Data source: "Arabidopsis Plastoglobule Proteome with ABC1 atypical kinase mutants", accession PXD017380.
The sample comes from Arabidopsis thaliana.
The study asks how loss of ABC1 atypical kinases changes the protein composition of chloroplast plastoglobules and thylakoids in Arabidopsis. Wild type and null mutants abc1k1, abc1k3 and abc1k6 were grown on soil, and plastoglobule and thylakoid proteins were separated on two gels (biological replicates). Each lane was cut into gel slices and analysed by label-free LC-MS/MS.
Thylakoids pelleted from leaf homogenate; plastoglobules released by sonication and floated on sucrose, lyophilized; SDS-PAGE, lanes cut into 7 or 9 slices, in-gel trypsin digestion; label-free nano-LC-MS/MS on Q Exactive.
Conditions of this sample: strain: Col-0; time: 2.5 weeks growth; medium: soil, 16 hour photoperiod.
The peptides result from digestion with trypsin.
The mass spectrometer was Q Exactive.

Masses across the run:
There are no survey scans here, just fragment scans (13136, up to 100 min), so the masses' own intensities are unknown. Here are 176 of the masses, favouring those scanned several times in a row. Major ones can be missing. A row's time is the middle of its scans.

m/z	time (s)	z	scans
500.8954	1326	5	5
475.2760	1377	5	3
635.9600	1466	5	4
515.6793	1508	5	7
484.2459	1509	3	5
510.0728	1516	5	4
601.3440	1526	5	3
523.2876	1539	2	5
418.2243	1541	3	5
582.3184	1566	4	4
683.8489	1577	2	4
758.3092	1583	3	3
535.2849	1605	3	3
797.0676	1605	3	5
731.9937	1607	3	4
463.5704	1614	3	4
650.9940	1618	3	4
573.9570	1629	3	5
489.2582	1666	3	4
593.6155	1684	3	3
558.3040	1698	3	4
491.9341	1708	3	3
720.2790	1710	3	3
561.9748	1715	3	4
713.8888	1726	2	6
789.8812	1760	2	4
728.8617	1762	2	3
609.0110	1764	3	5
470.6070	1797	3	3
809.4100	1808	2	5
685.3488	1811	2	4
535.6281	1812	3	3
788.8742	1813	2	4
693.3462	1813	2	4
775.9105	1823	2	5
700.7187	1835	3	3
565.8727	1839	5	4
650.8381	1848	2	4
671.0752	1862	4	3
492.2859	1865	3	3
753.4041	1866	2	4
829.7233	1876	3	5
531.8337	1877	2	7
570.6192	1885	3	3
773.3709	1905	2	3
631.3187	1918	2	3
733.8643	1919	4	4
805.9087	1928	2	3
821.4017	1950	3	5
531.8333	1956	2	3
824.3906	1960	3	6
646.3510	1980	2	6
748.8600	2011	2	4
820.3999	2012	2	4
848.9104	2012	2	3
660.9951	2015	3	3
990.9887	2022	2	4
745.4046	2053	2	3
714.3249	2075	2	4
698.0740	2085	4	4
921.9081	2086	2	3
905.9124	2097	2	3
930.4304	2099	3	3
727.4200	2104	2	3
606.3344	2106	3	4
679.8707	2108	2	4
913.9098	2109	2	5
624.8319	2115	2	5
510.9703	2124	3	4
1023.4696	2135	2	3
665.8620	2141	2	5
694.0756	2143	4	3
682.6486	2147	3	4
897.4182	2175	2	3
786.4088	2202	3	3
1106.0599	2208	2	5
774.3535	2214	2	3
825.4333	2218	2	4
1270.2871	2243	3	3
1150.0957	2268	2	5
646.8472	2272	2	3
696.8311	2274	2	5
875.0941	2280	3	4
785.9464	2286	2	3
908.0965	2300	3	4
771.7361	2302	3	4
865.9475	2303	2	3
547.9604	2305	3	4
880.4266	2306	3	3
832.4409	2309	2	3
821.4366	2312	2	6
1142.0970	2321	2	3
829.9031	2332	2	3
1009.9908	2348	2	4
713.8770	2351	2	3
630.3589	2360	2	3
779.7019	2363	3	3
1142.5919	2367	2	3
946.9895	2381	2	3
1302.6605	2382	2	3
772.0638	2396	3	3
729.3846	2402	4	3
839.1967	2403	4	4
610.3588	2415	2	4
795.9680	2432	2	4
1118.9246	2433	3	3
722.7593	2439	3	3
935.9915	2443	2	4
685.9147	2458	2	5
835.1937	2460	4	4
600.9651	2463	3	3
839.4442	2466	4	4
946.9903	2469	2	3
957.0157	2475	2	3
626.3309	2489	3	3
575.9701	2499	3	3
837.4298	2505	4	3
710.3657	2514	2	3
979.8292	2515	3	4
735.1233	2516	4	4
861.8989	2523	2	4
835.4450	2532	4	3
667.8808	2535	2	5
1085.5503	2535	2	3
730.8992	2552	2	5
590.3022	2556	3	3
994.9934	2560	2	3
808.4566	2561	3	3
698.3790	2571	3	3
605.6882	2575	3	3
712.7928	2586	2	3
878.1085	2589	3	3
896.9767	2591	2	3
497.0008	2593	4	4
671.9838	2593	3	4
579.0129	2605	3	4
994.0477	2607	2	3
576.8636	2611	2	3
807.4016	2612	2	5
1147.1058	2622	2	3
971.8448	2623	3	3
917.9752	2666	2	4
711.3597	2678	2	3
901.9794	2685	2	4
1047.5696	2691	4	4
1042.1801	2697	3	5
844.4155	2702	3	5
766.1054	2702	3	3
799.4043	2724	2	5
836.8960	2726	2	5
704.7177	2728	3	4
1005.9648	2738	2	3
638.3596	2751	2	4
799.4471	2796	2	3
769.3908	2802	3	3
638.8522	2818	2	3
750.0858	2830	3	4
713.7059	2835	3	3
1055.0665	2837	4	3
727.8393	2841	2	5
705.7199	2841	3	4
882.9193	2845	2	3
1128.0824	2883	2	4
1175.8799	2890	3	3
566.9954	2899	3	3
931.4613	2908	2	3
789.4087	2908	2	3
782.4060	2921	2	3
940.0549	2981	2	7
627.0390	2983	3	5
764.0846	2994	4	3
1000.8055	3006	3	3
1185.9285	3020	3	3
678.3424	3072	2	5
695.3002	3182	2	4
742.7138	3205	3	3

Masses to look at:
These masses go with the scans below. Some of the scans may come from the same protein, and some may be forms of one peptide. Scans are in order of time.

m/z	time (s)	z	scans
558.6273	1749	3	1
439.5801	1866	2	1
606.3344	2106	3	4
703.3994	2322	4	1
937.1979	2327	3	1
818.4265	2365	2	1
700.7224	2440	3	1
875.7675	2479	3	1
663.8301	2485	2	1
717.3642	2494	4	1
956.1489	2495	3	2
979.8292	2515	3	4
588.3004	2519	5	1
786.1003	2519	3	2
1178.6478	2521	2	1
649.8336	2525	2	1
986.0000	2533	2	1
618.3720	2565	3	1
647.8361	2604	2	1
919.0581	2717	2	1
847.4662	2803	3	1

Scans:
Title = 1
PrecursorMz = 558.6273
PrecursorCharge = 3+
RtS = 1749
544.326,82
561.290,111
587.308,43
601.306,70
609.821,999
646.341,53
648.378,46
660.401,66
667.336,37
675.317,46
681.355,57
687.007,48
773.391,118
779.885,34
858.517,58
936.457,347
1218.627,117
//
Fragment assignments:
m/z 544.326: y4
m/z 561.290: y8^2
m/z 601.306: y9-NH3^2
m/z 609.821: y9^2
m/z 667.336: y10^2
m/z 675.317: internal PK[Carbamidomethyl]YND
m/z 773.391: y6
m/z 936.457: y7
m/z 1218.627: y9
Assignment: LNIDPK[Carbamidomethyl]YNDQQLR
Chance of being right: 0.90
Source protein: Large ribosomal subunit protein uL1c (RPL1, Q9LY66)

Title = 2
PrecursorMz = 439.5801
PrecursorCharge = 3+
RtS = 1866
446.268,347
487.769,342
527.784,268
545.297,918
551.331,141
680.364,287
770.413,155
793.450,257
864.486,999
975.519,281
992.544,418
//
Fragment assignments:
m/z 487.769: y8-H2O^2
m/z 680.364: y5
m/z 793.450: y6
m/z 864.486: y7
m/z 975.519: y8-NH3
m/z 992.544: y8
Assignment: NIPQAIEEFKK
Chance of being right: 0.99
Source protein: Large ribosomal subunit protein uL1c (RPL1, Q9LY66)

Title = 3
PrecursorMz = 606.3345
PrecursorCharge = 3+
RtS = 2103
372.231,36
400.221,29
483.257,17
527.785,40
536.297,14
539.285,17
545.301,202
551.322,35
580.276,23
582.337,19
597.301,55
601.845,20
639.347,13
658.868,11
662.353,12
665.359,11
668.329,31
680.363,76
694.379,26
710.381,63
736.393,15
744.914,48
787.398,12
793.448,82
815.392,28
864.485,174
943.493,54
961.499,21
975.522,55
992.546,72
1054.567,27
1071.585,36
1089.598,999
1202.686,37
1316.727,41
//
Against scan 2, this peptide measures about 500.26 Da heavier. The peaks in common include scan 2's y5, y6, y7 and y8.
Fragment assignments:
m/z 400.221: internal TANI
m/z 483.257: b6-H2O
m/z 536.297: y9-H2O^2
m/z 539.285: internal PQAIE
m/z 545.301: y9^2
m/z 551.322: y4
m/z 597.301: b7-H2O
m/z 601.845: y10^2
m/z 658.868: y11^2
m/z 662.353: y5-H2O
m/z 668.329: internal PQAIEE
m/z 680.363: y5
m/z 694.379: y12^2
m/z 710.381: b8-H2O
m/z 736.393: y13-NH3^2
m/z 744.914: y13^2
m/z 793.448: y6
m/z 864.485: y7
m/z 975.522: y8-NH3
m/z 992.546: y8
m/z 1071.585: y9-H2O
m/z 1089.598: y9
m/z 1202.686: y10
m/z 1316.727: y11
Assignment: AGTVTANIPQAIEEFKK
Chance of being right: 0.99
Source protein: Large ribosomal subunit protein uL1c (RPL1, Q9LY66)

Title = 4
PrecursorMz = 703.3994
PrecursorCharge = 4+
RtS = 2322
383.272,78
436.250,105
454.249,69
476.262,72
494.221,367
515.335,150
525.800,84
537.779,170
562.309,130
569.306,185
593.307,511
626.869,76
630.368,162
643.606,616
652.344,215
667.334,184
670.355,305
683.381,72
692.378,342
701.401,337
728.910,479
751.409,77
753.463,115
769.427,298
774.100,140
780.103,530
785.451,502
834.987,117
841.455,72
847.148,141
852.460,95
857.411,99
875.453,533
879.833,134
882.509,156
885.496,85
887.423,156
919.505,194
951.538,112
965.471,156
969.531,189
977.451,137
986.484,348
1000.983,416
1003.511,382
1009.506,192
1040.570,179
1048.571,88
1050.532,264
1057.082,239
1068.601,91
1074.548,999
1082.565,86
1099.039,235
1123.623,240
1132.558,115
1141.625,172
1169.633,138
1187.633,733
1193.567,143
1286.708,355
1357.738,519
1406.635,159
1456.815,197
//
Fragment assignments:
m/z 537.779: y10^2
m/z 562.309: b12-H2O^2
m/z 569.306: internal PKGTGQ
m/z 670.355: y13-H2O^2
m/z 728.910: y14^2
m/z 780.103: y23^3
m/z 785.451: y15^2
m/z 834.987: y16^2
m/z 875.453: y8
m/z 879.833: y26^3
m/z 885.496: y17^2
m/z 969.531: y19-NH3^2
m/z 986.484: y9-NH3
m/z 1003.511: y9
m/z 1040.570: b11
m/z 1048.571: y21-NH3^2
m/z 1057.082: y21^2
m/z 1074.548: y10
m/z 1123.623: b12-H2O
m/z 1141.625: b12
m/z 1169.633: y11-H2O
m/z 1187.633: y11
m/z 1286.708: y12
m/z 1357.738: y13
m/z 1456.815: y14
Assignment: ATVSLPKGTGQTVIVAVLAQGEKVDEAK at M+1
Chance of being right: 0.90
Source protein: Large ribosomal subunit protein uL1c (RPL1, Q9LY66)

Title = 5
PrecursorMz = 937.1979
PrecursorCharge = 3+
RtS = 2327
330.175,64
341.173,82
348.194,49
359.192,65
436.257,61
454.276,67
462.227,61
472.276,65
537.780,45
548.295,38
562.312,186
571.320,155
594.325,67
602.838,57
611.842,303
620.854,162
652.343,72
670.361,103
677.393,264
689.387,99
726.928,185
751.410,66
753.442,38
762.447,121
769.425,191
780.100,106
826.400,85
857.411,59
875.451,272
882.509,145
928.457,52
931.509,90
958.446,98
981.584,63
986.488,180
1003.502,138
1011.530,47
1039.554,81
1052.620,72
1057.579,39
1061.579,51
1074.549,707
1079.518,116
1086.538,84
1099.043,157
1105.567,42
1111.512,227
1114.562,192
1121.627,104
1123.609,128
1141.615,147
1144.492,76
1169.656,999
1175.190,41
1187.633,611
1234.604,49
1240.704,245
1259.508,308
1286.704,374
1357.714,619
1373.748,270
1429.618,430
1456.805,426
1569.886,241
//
Fragment assignments:
m/z 359.192: b4
m/z 462.227: y4
m/z 472.276: b5
m/z 537.780: y10^2
m/z 562.312: b12-H2O^2
m/z 571.320: b12^2
m/z 594.325: y11^2
m/z 611.842: b13-H2O^2
m/z 620.854: b13^2
m/z 670.361: y13-H2O^2
m/z 677.393: b14^2
m/z 689.387: y6
m/z 726.928: b15^2
m/z 753.442: b16-H2O^2
m/z 762.447: b16^2
m/z 875.451: y8
m/z 931.509: parent-NH3^3
m/z 986.488: y9-NH3
m/z 1003.502: y9
m/z 1074.549: y10
m/z 1123.609: b12-H2O
m/z 1141.615: b12
m/z 1169.656: y23^2
m/z 1187.633: y11
m/z 1240.704: b13
m/z 1286.704: y12
m/z 1357.714: y13
m/z 1456.805: y14
m/z 1569.886: y15
Assignment: ATVSLPKGTGQTVIVAVLAQGEKVDEAK
Chance of being right: 0.90
Source protein: Large ribosomal subunit protein uL1c (RPL1, Q9LY66)

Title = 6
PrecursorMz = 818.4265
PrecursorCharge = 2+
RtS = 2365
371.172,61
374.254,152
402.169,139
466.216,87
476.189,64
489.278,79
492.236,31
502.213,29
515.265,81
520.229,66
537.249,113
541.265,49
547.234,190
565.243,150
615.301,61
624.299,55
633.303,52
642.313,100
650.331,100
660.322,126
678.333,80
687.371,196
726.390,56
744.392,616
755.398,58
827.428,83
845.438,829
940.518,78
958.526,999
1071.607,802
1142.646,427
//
Fragment assignments:
m/z 537.249: a5
m/z 541.265: internal PTDGIG
m/z 547.234: b5-H2O
m/z 565.243: b5
m/z 650.331: a6
m/z 660.322: b6-H2O
m/z 678.333: b6
m/z 687.371: y7
m/z 744.392: y8
m/z 827.428: y9-H2O
m/z 845.438: y9
m/z 940.518: y10-H2O
m/z 958.526: y10
m/z 1071.607: y11
m/z 1142.646: y12
Assignment: YGSWAIITGPTDGIGK
Chance of being right: 0.90
Source protein: Very-long-chain 3-oxoacyl-CoA reductase 1 (KCR1, Q8L9C4)

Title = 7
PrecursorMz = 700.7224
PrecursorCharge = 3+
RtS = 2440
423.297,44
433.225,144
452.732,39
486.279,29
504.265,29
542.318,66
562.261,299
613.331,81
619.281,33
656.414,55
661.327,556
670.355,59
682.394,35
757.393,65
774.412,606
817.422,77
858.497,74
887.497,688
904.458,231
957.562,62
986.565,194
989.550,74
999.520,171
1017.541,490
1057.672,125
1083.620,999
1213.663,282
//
Fragment assignments:
m/z 423.297: internal IPVI
m/z 452.732: b8^2
m/z 542.318: y10^2
m/z 562.261: y5
m/z 613.331: b5
m/z 661.327: y6
m/z 670.355: b6
m/z 757.393: y7-NH3
m/z 774.412: y7
m/z 817.422: b7
m/z 887.497: y8
m/z 904.458: b8
m/z 986.565: y9
m/z 989.550: a9
m/z 999.520: b9-H2O
m/z 1017.541: b9
m/z 1083.620: y10
m/z 1213.663: b11
Assignment: KQDLQGFSIPVILVENSGR
Chance of being right: 0.99
Source protein: Translocase of chloroplast 34, chloroplastic (TOC34, Q38906)

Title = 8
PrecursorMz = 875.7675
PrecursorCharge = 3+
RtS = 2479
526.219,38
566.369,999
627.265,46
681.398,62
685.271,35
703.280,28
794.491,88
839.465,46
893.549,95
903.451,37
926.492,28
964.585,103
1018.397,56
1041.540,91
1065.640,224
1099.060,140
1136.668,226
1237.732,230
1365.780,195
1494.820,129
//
Fragment assignments:
m/z 526.219: b5-H2O
m/z 566.369: y5
m/z 627.265: b6-H2O
m/z 681.398: y6
m/z 794.491: y7
m/z 893.549: y8
m/z 926.492: y17^2
m/z 964.585: y9
m/z 1018.397: b9
m/z 1041.540: y19^2
m/z 1065.640: y10
m/z 1099.060: y20^2
m/z 1136.668: y11
m/z 1237.732: y12
m/z 1365.780: y13
m/z 1494.820: y14
Assignment: EADLDTEEDLEQTATAVLDPPKPK
Chance of being right: 0.99
Source protein: Large ribosomal subunit protein uL1c (RPL1, Q9LY66)

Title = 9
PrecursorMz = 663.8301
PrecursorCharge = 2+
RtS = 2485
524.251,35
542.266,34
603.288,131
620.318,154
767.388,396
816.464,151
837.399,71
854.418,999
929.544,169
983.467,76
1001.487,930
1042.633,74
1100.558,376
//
Fragment assignments:
m/z 542.266: b5-H2O
m/z 603.288: y4-NH3
m/z 620.318: y4
m/z 767.388: y5
m/z 837.399: y6-NH3
m/z 854.418: y6
m/z 1001.487: y7
m/z 1100.558: y8
Assignment: EPVFSFW[Dioxidation]LNR
Chance of being right: 0.85
Source protein: Aspartic proteinase A1 (APA1, O65390)

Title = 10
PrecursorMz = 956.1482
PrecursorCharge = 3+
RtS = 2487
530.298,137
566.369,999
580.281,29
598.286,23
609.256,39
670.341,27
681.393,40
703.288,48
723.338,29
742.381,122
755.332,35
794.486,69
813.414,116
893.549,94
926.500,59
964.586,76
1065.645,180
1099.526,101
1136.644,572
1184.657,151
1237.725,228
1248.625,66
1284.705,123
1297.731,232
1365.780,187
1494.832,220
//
Against scan 8, the neutral mass is about 241.14 Da heavier. Shared peaks include that scan's y7, y8, y9, y10, y12, y13, y14 and y17^2.
Fragment assignments:
m/z 566.369: y5
m/z 670.341: b7
m/z 681.393: y6
m/z 794.486: y7
m/z 893.549: y8
m/z 926.500: y17^2
m/z 964.586: y9
m/z 1065.645: y10
m/z 1237.725: y12
m/z 1248.625: y23^2
m/z 1365.780: y13
m/z 1494.832: y14
Assignment: VAAEADLDTEEDLEQTATAVLDPPKPK
Chance of being right: 0.90
Source protein: Large ribosomal subunit protein uL1c (RPL1, Q9LY66)

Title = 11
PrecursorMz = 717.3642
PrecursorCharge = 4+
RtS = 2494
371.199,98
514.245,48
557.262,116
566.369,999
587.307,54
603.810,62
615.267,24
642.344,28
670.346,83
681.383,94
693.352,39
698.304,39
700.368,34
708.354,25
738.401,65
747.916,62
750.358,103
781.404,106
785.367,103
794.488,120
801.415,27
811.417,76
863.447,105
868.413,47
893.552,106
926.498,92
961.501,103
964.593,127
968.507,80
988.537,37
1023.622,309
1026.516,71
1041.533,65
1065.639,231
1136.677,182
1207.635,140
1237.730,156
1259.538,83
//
The same neutral mass as scan 10, in a different charge state and at about the same time. Recurring here: scan 10's b7, y5, y7, y8, y9, y10, y12 and y17^2.
Fragment assignments:
m/z 371.199: b4
m/z 557.262: b6
m/z 566.369: y5
m/z 670.346: b7
m/z 747.916: y14^2
m/z 785.367: b8
m/z 794.488: y7
m/z 868.413: b9-H2O
m/z 893.552: y8
m/z 926.498: y17^2
m/z 964.593: y9
m/z 1041.533: y19^2
m/z 1065.639: y10
m/z 1136.677: y11
m/z 1237.730: y12
m/z 1259.538: b12
Assignment: VAAEADLDTEEDLEQTATAVLDPPKPK
Chance of being right: 0.99
Source protein: Large ribosomal subunit protein uL1c (RPL1, Q9LY66)

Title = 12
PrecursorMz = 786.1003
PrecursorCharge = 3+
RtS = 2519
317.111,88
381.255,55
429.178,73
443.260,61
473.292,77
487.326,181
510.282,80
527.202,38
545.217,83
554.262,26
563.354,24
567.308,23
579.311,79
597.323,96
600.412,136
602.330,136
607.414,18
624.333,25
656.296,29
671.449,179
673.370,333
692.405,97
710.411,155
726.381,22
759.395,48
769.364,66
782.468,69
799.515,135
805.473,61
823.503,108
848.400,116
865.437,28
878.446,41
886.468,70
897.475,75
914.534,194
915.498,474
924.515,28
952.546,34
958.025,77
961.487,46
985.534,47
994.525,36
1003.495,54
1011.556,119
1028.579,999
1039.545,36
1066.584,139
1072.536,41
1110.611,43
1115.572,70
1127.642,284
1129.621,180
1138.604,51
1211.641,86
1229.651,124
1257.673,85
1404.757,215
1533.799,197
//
Fragment assignments:
m/z 381.255: internal PGLI
m/z 429.178: internal NDQA
m/z 487.326: y4
m/z 579.311: b6-H2O
m/z 597.323: b6
m/z 600.412: y5
m/z 671.449: y6
m/z 692.405: b7-H2O
m/z 710.411: b7
m/z 799.515: y7
m/z 823.503: b8
m/z 914.534: y8
m/z 952.546: b9
m/z 1011.556: y9-NH3
m/z 1028.579: y9
m/z 1066.584: b11
m/z 1110.611: y10-NH3
m/z 1127.642: y10
m/z 1211.641: b12-H2O
m/z 1229.651: b12
m/z 1404.757: y13
m/z 1533.799: y14
Assignment: IIDTPGLIEGGYVNDQAINIIK
Chance of being right: 0.99
Source protein: Translocase of chloroplast 34, chloroplastic (TOC34, Q38906)

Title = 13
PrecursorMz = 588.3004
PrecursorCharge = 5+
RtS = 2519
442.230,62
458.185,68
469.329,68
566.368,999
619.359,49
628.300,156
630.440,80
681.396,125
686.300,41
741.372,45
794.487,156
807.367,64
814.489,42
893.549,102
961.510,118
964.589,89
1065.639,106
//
Compared with scan 11, the neutral mass is about 71.04 Da heavier. Recurring here: that scan's y5, y7, y8, y9 and y10. Moved by the same mass: scan 11's b4 to 442.230 (b5 here), b6 to 628.300 (b7 here), b7 to 741.372 (b8 here).
Fragment assignments:
m/z 442.230: b5
m/z 566.368: y5
m/z 619.359: y12^2
m/z 628.300: b7
m/z 681.396: y6
m/z 741.372: b8
m/z 794.487: y7
m/z 893.549: y8
m/z 964.589: y9
m/z 1065.639: y10
Assignment: AVAAEADLDTEEDLEQTATAVLDPPKPK
Chance of being right: 0.90
Source protein: Large ribosomal subunit protein uL1c (RPL1, Q9LY66)

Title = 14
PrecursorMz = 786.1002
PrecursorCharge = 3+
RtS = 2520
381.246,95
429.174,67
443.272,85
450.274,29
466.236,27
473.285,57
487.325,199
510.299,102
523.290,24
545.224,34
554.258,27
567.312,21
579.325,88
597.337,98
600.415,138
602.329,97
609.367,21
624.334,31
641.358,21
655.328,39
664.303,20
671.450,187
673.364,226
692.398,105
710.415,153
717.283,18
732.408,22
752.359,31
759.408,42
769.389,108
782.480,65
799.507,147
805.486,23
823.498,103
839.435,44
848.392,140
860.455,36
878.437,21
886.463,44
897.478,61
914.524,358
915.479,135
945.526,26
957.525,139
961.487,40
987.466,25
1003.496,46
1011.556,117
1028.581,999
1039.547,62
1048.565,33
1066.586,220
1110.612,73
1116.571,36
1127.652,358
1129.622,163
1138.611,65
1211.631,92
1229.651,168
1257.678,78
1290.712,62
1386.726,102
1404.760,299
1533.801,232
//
Same precursor as scan 12 and at about the same time. The peaks in common include that scan's y4, y5, y6, y7, y9, y10, y13 and y14.
Fragment assignments:
m/z 429.174: internal NDQA
m/z 487.325: y4
m/z 510.299: internal PGLIE
m/z 600.415: y5
m/z 671.450: y6
m/z 692.398: b7-H2O
m/z 710.415: b7
m/z 782.480: y7-NH3
m/z 799.507: y7
m/z 805.486: b8-H2O
m/z 823.498: b8
m/z 957.525: y18^2
m/z 1011.556: y9-NH3
m/z 1028.581: y9
m/z 1048.565: b11-H2O
m/z 1066.586: b11
m/z 1127.652: y10
m/z 1211.631: b12-H2O
m/z 1229.651: b12
m/z 1290.712: y11
m/z 1404.760: y13
m/z 1533.801: y14
Assignment: IIDTPGLIEGGYVNDQAINIIK
Chance of being right: 0.99
Source protein: Translocase of chloroplast 34, chloroplastic (TOC34, Q38906)

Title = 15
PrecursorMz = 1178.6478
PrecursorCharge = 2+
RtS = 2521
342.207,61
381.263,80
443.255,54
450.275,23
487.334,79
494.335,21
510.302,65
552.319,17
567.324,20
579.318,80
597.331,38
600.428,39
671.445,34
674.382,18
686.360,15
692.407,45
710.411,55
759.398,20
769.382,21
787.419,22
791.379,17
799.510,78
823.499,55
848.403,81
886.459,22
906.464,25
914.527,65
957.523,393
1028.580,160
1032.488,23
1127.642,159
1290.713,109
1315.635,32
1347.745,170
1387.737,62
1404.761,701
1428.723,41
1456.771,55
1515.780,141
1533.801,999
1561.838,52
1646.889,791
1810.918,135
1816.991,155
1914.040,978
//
Same neutral mass as scan 12, in a different charge state and at about the same time. Recurring here: scan 12's y4, y6, y7, y8, y9, y10, y13 and y14.
Fragment assignments:
m/z 342.207: b3
m/z 443.255: b4
m/z 487.334: y4
m/z 579.318: b6-H2O
m/z 597.331: b6
m/z 671.445: y6
m/z 674.382: y12^2
m/z 692.407: b7-H2O
m/z 710.411: b7
m/z 799.510: y7
m/z 823.499: b8
m/z 914.527: y8
m/z 957.523: y18^2
m/z 1028.580: y9
m/z 1127.642: y10
m/z 1290.713: y11
m/z 1347.745: y12
m/z 1387.737: y13-NH3
m/z 1404.761: y13
m/z 1515.780: y14-H2O
m/z 1533.801: y14
m/z 1646.889: y15
m/z 1816.991: y17
m/z 1914.040: y18
Assignment: IIDTPGLIEGGYVNDQAINIIK
Chance of being right: 0.99
Source protein: Translocase of chloroplast 34, chloroplastic (TOC34, Q38906)

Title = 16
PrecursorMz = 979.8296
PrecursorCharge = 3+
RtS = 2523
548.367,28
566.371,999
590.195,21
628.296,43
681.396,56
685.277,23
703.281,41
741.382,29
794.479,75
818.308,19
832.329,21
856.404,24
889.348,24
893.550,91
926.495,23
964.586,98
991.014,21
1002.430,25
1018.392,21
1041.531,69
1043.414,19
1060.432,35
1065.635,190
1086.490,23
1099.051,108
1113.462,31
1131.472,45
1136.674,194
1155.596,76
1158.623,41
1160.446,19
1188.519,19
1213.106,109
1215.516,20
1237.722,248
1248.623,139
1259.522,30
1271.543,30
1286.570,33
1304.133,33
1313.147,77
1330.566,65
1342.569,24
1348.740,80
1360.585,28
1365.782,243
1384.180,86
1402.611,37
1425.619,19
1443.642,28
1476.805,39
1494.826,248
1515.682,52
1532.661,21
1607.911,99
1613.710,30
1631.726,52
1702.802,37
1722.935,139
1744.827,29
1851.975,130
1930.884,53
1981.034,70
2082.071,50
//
The same neutral mass as scan 13, in a different charge state and at about the same time. Shared peaks include scan 13's b7, b8, y5, y6, y7, y8, y9 and y10.
Fragment assignments:
m/z 566.371: y5
m/z 628.296: b7
m/z 681.396: y6
m/z 741.382: b8
m/z 794.479: y7
m/z 856.404: b9
m/z 893.550: y8
m/z 926.495: y17^2
m/z 964.586: y9
m/z 991.014: y18^2
m/z 1041.531: y19^2
m/z 1065.635: y10
m/z 1086.490: b11
m/z 1099.051: y20^2
m/z 1136.674: y11
m/z 1155.596: y21^2
m/z 1213.106: y22^2
m/z 1237.722: y12
m/z 1248.623: y23^2
m/z 1304.133: y24-H2O^2
m/z 1313.147: y24^2
m/z 1330.566: b13
m/z 1348.740: y13-NH3
m/z 1365.782: y13
m/z 1384.180: y26^2
m/z 1443.642: b14
m/z 1476.805: y14-H2O
m/z 1494.826: y14
m/z 1607.911: y15
m/z 1722.935: y16
m/z 1851.975: y17
m/z 1981.034: y18
m/z 2082.071: y19
Assignment: AVAAEADLDTEEDLEQTATAVLDPPKPK
Chance of being right: 0.99
Source protein: Large ribosomal subunit protein uL1c (RPL1, Q9LY66)

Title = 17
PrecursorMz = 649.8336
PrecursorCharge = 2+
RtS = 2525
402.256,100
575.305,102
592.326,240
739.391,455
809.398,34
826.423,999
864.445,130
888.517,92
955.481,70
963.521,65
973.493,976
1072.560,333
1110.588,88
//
Relative to scan 9, the neutral mass is about 27.99 Da lighter. Moved by the same mass: that scan's y4 to 592.326, y5 to 739.391, y6 to 826.423, y7 to 973.493, y8 to 1072.560.
Fragment assignments:
m/z 592.326: y4
m/z 739.391: y5
m/z 809.398: y6-NH3
m/z 826.423: y6
m/z 955.481: y7-H2O
m/z 973.493: y7
m/z 1072.560: y8
Assignment: EPVFSFW[Trp->Kynurenin]LNR
Chance of being right: 0.90
Source protein: Aspartic proteinase A1 (APA1, O65390)

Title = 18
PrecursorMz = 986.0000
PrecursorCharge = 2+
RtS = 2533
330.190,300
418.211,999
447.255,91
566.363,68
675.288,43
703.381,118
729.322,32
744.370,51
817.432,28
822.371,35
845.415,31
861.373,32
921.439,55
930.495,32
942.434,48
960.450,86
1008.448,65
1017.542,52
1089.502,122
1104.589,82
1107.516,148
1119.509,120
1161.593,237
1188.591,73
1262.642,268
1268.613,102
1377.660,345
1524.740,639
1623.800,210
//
Fragment assignments:
m/z 447.255: b4
m/z 703.381: y6
m/z 930.495: y8
m/z 1017.542: y9
m/z 1104.589: y10
m/z 1161.593: y11
m/z 1262.642: y12
m/z 1268.613: b12
m/z 1377.660: y13
m/z 1524.740: y14
m/z 1623.800: y15
Assignment: FTVVFDTGSSNLWVPSSK
Chance of being right: 0.99
Source protein: Aspartic proteinase A1 (APA1, O65390)

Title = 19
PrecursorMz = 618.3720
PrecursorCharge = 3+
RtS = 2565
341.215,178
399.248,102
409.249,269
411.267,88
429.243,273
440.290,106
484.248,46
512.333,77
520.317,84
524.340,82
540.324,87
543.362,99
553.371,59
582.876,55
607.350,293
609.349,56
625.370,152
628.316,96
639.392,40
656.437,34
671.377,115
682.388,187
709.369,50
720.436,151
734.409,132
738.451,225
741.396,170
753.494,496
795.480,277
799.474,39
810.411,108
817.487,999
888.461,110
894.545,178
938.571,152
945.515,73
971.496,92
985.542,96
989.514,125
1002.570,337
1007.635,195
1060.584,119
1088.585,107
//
Fragment assignments:
m/z 409.249: y7^2
m/z 520.317: y4
m/z 553.371: b6
m/z 607.350: y5
m/z 656.437: y6-CH4SO
m/z 671.377: internal PLSLLM[Oxidation]
m/z 720.436: y6
m/z 738.451: b9
m/z 753.494: y7-CH4SO
m/z 799.474: y7-H2O
m/z 817.487: y7
m/z 938.571: y9-CH4SO
m/z 985.542: y9-NH3
m/z 1002.570: y9
Assignment: VVILGAAGGIGQPLSLLM[Oxidation]K
Chance of being right: 0.90
Source protein: Malate dehydrogenase 2, mitochondrial (At3g15020, Q9LKA3)
Probably mixed in: NILVIGPVPGQK, charge 2, m/z 617.88; its peaks: b4 440.290, y6 625.370, y7 682.388, y8 795.480, y9 894.545

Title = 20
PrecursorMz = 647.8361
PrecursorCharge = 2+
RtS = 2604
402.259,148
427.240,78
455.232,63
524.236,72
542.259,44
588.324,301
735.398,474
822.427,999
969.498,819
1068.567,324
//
Relative to scan 17, this peptide measures about 4.00 Da lighter. Shifted by that mass: that scan's y4 to 588.324, y5 to 735.398, y6 to 822.427, y7 to 969.498, y8 to 1068.567.
Fragment assignments:
m/z 455.232: b4-H2O
m/z 542.259: b5-H2O
m/z 588.324: y4
m/z 735.398: y5
m/z 822.427: y6
m/z 969.498: y7
m/z 1068.567: y8
Assignment: EPVFSFWLNR
Chance of being right: 0.99
Source protein: Aspartic proteinase A1 (APA1, O65390)

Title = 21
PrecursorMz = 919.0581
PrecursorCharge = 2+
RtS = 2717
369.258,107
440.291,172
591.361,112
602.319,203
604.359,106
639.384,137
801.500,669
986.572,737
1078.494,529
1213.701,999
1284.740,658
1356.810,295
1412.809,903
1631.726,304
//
Relative to scan 19, this peptide measures about 15.99 Da lighter. Moved by the same mass: that scan's y5 to 591.361, y7 to 801.500, y9 to 986.572.
Fragment assignments:
m/z 591.361: y5
m/z 801.500: y7
m/z 986.572: y9
m/z 1213.701: y12
m/z 1284.740: y13
m/z 1412.809: y15
Assignment: VVILGAAGGIGQPLSLLMK
Chance of being right: 0.90
Source protein: Malate dehydrogenase 2, mitochondrial (At3g15020, Q9LKA3)

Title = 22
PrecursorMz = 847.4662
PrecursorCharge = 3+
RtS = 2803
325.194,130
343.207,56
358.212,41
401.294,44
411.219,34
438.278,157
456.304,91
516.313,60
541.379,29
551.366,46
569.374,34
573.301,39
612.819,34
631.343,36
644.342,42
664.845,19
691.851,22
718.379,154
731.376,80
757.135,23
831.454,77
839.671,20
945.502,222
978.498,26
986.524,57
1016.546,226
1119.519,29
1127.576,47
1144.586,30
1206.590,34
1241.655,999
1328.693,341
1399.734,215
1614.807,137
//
Fragment assignments:
m/z 325.194: b4-H2O
m/z 358.212: internal PLF
m/z 401.294: y3
m/z 438.278: b5-H2O
m/z 516.313: y4
m/z 551.366: b6-H2O
m/z 569.374: b6
m/z 612.819: y11-NH3^2
m/z 631.343: y5
m/z 644.342: internal PLFSQA
m/z 664.845: y12^2
m/z 691.851: y13-NH3^2
m/z 718.379: y6
m/z 831.454: y7
m/z 945.502: y8
m/z 986.524: y18^2
m/z 1016.546: y9
m/z 1127.576: y10-NH3
m/z 1144.586: y10
m/z 1241.655: y11
m/z 1328.693: y12
m/z 1399.734: y13
m/z 1614.807: y15
Assignment: AGITILPLFSQASPQANLSDDLIR
Chance of being right: 0.99
Source protein: Malate dehydrogenase 2, mitochondrial (At3g15020, Q9LKA3)

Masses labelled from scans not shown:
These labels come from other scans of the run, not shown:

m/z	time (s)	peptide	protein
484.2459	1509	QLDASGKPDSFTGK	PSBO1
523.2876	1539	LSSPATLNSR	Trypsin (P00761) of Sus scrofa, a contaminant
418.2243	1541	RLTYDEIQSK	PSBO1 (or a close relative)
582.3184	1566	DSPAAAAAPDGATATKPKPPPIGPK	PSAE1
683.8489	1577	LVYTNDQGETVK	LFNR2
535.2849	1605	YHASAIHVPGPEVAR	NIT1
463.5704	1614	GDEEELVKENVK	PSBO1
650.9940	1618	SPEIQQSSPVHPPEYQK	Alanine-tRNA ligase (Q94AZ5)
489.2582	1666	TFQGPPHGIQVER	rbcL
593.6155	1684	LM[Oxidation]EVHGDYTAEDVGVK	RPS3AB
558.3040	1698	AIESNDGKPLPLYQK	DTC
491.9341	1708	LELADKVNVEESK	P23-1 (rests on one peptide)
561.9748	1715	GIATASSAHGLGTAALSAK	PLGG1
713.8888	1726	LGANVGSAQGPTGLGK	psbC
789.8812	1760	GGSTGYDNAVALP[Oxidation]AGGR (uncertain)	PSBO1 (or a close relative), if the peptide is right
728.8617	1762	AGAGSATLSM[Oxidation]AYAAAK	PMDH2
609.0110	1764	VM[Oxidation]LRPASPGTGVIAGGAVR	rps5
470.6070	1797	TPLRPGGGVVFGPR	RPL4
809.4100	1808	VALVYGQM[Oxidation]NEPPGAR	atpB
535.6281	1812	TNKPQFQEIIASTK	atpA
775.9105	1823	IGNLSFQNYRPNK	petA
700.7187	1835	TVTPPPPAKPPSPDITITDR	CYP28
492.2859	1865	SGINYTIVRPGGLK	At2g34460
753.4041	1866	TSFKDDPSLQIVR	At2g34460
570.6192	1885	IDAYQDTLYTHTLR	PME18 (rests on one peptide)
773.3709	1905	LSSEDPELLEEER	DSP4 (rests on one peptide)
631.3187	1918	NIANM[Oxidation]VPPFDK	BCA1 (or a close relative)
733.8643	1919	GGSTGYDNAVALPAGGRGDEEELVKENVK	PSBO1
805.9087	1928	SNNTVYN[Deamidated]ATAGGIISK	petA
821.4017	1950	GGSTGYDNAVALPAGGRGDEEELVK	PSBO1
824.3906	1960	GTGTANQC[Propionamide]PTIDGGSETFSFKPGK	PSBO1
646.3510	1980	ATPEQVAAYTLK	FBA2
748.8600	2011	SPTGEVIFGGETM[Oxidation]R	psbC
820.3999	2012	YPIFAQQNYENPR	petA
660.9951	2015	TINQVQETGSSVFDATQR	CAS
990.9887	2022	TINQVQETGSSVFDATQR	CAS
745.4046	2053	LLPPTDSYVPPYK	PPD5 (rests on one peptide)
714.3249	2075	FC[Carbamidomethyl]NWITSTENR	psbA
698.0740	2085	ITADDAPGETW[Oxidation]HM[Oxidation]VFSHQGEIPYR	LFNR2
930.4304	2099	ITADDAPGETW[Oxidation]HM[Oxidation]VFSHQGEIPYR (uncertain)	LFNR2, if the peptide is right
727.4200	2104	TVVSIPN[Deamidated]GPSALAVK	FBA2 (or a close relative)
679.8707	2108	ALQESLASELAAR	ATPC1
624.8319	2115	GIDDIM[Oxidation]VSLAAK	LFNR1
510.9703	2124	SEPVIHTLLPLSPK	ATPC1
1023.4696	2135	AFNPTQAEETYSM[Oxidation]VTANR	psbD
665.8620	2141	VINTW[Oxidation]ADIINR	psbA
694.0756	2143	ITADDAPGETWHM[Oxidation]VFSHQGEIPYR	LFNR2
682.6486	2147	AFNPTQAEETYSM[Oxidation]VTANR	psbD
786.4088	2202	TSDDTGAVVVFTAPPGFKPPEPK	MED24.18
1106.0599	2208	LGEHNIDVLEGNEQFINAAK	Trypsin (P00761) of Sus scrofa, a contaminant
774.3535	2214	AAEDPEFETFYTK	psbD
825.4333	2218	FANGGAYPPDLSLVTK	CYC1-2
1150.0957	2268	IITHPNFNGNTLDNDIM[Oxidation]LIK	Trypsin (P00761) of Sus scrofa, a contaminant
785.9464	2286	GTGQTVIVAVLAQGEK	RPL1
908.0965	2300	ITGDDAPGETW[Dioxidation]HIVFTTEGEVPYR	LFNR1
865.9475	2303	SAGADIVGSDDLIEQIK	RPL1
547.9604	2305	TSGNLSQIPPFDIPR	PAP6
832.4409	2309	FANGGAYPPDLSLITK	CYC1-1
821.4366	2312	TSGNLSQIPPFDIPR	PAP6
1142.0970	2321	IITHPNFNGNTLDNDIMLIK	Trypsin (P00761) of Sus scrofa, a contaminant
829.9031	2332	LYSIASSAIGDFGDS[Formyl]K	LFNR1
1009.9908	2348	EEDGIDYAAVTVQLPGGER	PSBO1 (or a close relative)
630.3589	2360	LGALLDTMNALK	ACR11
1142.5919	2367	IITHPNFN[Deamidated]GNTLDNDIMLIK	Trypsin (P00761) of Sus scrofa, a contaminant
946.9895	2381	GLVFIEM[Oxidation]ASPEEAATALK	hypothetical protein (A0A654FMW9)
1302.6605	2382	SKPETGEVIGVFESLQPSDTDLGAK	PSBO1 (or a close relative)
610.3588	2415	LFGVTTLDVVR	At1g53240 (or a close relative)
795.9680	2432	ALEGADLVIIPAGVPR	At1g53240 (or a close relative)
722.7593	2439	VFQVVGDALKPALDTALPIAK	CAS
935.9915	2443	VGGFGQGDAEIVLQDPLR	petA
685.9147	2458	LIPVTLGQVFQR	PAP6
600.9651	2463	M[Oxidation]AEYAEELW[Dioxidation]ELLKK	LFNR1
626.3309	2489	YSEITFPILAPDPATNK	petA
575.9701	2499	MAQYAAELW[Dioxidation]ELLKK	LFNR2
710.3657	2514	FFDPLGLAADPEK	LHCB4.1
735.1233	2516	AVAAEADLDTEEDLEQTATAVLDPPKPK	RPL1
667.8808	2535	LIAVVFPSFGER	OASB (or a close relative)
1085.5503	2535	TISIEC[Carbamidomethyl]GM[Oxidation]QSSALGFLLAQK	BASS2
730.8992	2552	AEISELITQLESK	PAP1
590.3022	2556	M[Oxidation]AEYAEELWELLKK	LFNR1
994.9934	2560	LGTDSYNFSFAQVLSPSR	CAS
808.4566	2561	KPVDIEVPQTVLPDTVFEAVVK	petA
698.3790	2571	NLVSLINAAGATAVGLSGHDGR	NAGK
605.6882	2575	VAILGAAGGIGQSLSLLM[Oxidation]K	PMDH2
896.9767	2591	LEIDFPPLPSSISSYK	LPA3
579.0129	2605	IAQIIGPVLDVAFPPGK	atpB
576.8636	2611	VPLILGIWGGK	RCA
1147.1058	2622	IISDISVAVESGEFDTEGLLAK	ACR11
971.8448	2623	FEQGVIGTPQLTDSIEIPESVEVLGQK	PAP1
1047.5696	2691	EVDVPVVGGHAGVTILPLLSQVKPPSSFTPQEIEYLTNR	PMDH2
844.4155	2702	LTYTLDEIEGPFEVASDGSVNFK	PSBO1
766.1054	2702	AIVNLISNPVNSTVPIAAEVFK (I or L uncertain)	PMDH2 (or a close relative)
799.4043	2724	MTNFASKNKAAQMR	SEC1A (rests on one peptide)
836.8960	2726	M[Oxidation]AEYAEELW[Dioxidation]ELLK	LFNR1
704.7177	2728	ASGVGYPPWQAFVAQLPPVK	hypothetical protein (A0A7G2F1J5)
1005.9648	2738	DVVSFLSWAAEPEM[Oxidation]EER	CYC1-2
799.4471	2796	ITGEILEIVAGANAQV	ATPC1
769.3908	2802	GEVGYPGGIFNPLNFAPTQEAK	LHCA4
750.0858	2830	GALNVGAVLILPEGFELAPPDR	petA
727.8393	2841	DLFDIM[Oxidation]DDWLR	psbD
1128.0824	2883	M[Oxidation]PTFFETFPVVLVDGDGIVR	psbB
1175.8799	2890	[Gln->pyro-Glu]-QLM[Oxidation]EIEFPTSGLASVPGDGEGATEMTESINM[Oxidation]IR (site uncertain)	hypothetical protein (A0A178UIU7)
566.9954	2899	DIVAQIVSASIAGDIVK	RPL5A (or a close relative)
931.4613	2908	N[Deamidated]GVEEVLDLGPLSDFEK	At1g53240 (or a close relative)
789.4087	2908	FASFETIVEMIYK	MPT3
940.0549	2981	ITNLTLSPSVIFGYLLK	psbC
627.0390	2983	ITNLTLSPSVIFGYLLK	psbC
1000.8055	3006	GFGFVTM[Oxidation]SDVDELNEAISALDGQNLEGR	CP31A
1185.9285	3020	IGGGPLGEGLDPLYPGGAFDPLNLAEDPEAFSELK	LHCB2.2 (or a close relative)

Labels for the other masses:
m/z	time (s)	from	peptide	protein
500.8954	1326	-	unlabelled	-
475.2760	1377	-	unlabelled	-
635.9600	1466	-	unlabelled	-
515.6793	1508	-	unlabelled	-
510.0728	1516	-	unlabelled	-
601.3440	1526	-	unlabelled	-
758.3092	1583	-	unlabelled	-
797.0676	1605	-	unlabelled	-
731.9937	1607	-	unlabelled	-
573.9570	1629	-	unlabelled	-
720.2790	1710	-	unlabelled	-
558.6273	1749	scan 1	LNIDPK[Carbamidomethyl]YNDQQLR	RPL1
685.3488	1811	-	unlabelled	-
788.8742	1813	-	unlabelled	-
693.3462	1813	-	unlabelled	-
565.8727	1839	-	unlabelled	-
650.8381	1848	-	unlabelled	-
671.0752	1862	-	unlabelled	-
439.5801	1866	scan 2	NIPQAIEEFKK	RPL1
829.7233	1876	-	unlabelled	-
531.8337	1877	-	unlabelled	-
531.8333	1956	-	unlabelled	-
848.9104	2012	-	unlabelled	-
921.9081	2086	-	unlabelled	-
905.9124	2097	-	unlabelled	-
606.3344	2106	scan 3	AGTVTANIPQAIEEFKK	RPL1
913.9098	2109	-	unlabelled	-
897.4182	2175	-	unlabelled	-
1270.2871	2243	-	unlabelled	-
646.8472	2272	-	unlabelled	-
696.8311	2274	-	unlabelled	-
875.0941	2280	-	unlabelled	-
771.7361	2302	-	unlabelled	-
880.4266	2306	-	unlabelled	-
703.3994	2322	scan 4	ATVSLPKGTGQTVIVAVLAQGEKVDEAK at M+1	RPL1
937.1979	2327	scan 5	ATVSLPKGTGQTVIVAVLAQGEKVDEAK	RPL1
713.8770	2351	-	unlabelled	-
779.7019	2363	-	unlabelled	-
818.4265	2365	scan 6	YGSWAIITGPTDGIGK	KCR1
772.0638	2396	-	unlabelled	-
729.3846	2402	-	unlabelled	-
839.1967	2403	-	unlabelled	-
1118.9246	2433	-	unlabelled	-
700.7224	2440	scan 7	KQDLQGFSIPVILVENSGR	TOC34
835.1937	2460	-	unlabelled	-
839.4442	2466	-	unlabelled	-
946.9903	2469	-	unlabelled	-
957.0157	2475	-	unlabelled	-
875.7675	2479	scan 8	EADLDTEEDLEQTATAVLDPPKPK	RPL1
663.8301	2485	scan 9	EPVFSFW[Dioxidation]LNR	APA1
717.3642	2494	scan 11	VAAEADLDTEEDLEQTATAVLDPPKPK	RPL1
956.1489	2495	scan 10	VAAEADLDTEEDLEQTATAVLDPPKPK	RPL1
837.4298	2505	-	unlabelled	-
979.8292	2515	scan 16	AVAAEADLDTEEDLEQTATAVLDPPKPK	RPL1
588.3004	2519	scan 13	AVAAEADLDTEEDLEQTATAVLDPPKPK	RPL1
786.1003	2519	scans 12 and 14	IIDTPGLIEGGYVNDQAINIIK	TOC34
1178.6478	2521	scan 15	IIDTPGLIEGGYVNDQAINIIK	TOC34
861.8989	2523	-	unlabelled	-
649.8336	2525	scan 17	EPVFSFW[Trp->Kynurenin]LNR	APA1
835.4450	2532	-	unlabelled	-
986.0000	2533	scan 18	FTVVFDTGSSNLWVPSSK	APA1
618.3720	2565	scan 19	VVILGAAGGIGQPLSLLM[Oxidation]K	At3g15020
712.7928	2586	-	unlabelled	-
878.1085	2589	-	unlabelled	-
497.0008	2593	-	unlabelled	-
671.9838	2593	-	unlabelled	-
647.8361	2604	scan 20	EPVFSFWLNR	APA1
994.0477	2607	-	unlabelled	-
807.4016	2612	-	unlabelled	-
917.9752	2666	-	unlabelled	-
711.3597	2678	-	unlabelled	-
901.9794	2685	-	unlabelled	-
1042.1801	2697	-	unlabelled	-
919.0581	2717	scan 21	VVILGAAGGIGQPLSLLMK	At3g15020
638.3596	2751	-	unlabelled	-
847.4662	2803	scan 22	AGITILPLFSQASPQANLSDDLIR	At3g15020
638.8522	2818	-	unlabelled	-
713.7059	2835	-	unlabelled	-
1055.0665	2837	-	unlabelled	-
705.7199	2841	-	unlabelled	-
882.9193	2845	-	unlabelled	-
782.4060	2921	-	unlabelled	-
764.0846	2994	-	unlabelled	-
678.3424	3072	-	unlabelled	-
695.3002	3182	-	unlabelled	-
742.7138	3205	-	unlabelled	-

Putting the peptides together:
- Scans 1, 2, 3, 4, 5, 8, 10, 11, 13 and 16: 7 peptides of Large ribosomal subunit protein uL1c (RPL1, Q9LY66). These scans cover residues 71-98, 156-196 and 250-266 of its 346 residues.
- Scans 7, 12, 14 and 15: 2 peptides of Translocase of chloroplast 34, chloroplastic (TOC34, Q38906). These scans cover residues 90-111 and 196-214 of its 313 residues.
- Scans 9, 17, 18 and 20: 2 peptides of Aspartic proteinase A1 (APA1, O65390). These scans cover residues 95-112 and 217-226 of its 506 residues.
- Scans 19, 21 and 22: 2 peptides of Malate dehydrogenase 2, mitochondrial (At3g15020, Q9LKA3). These scans cover residues 32-50 and 206-229 of its 341 residues.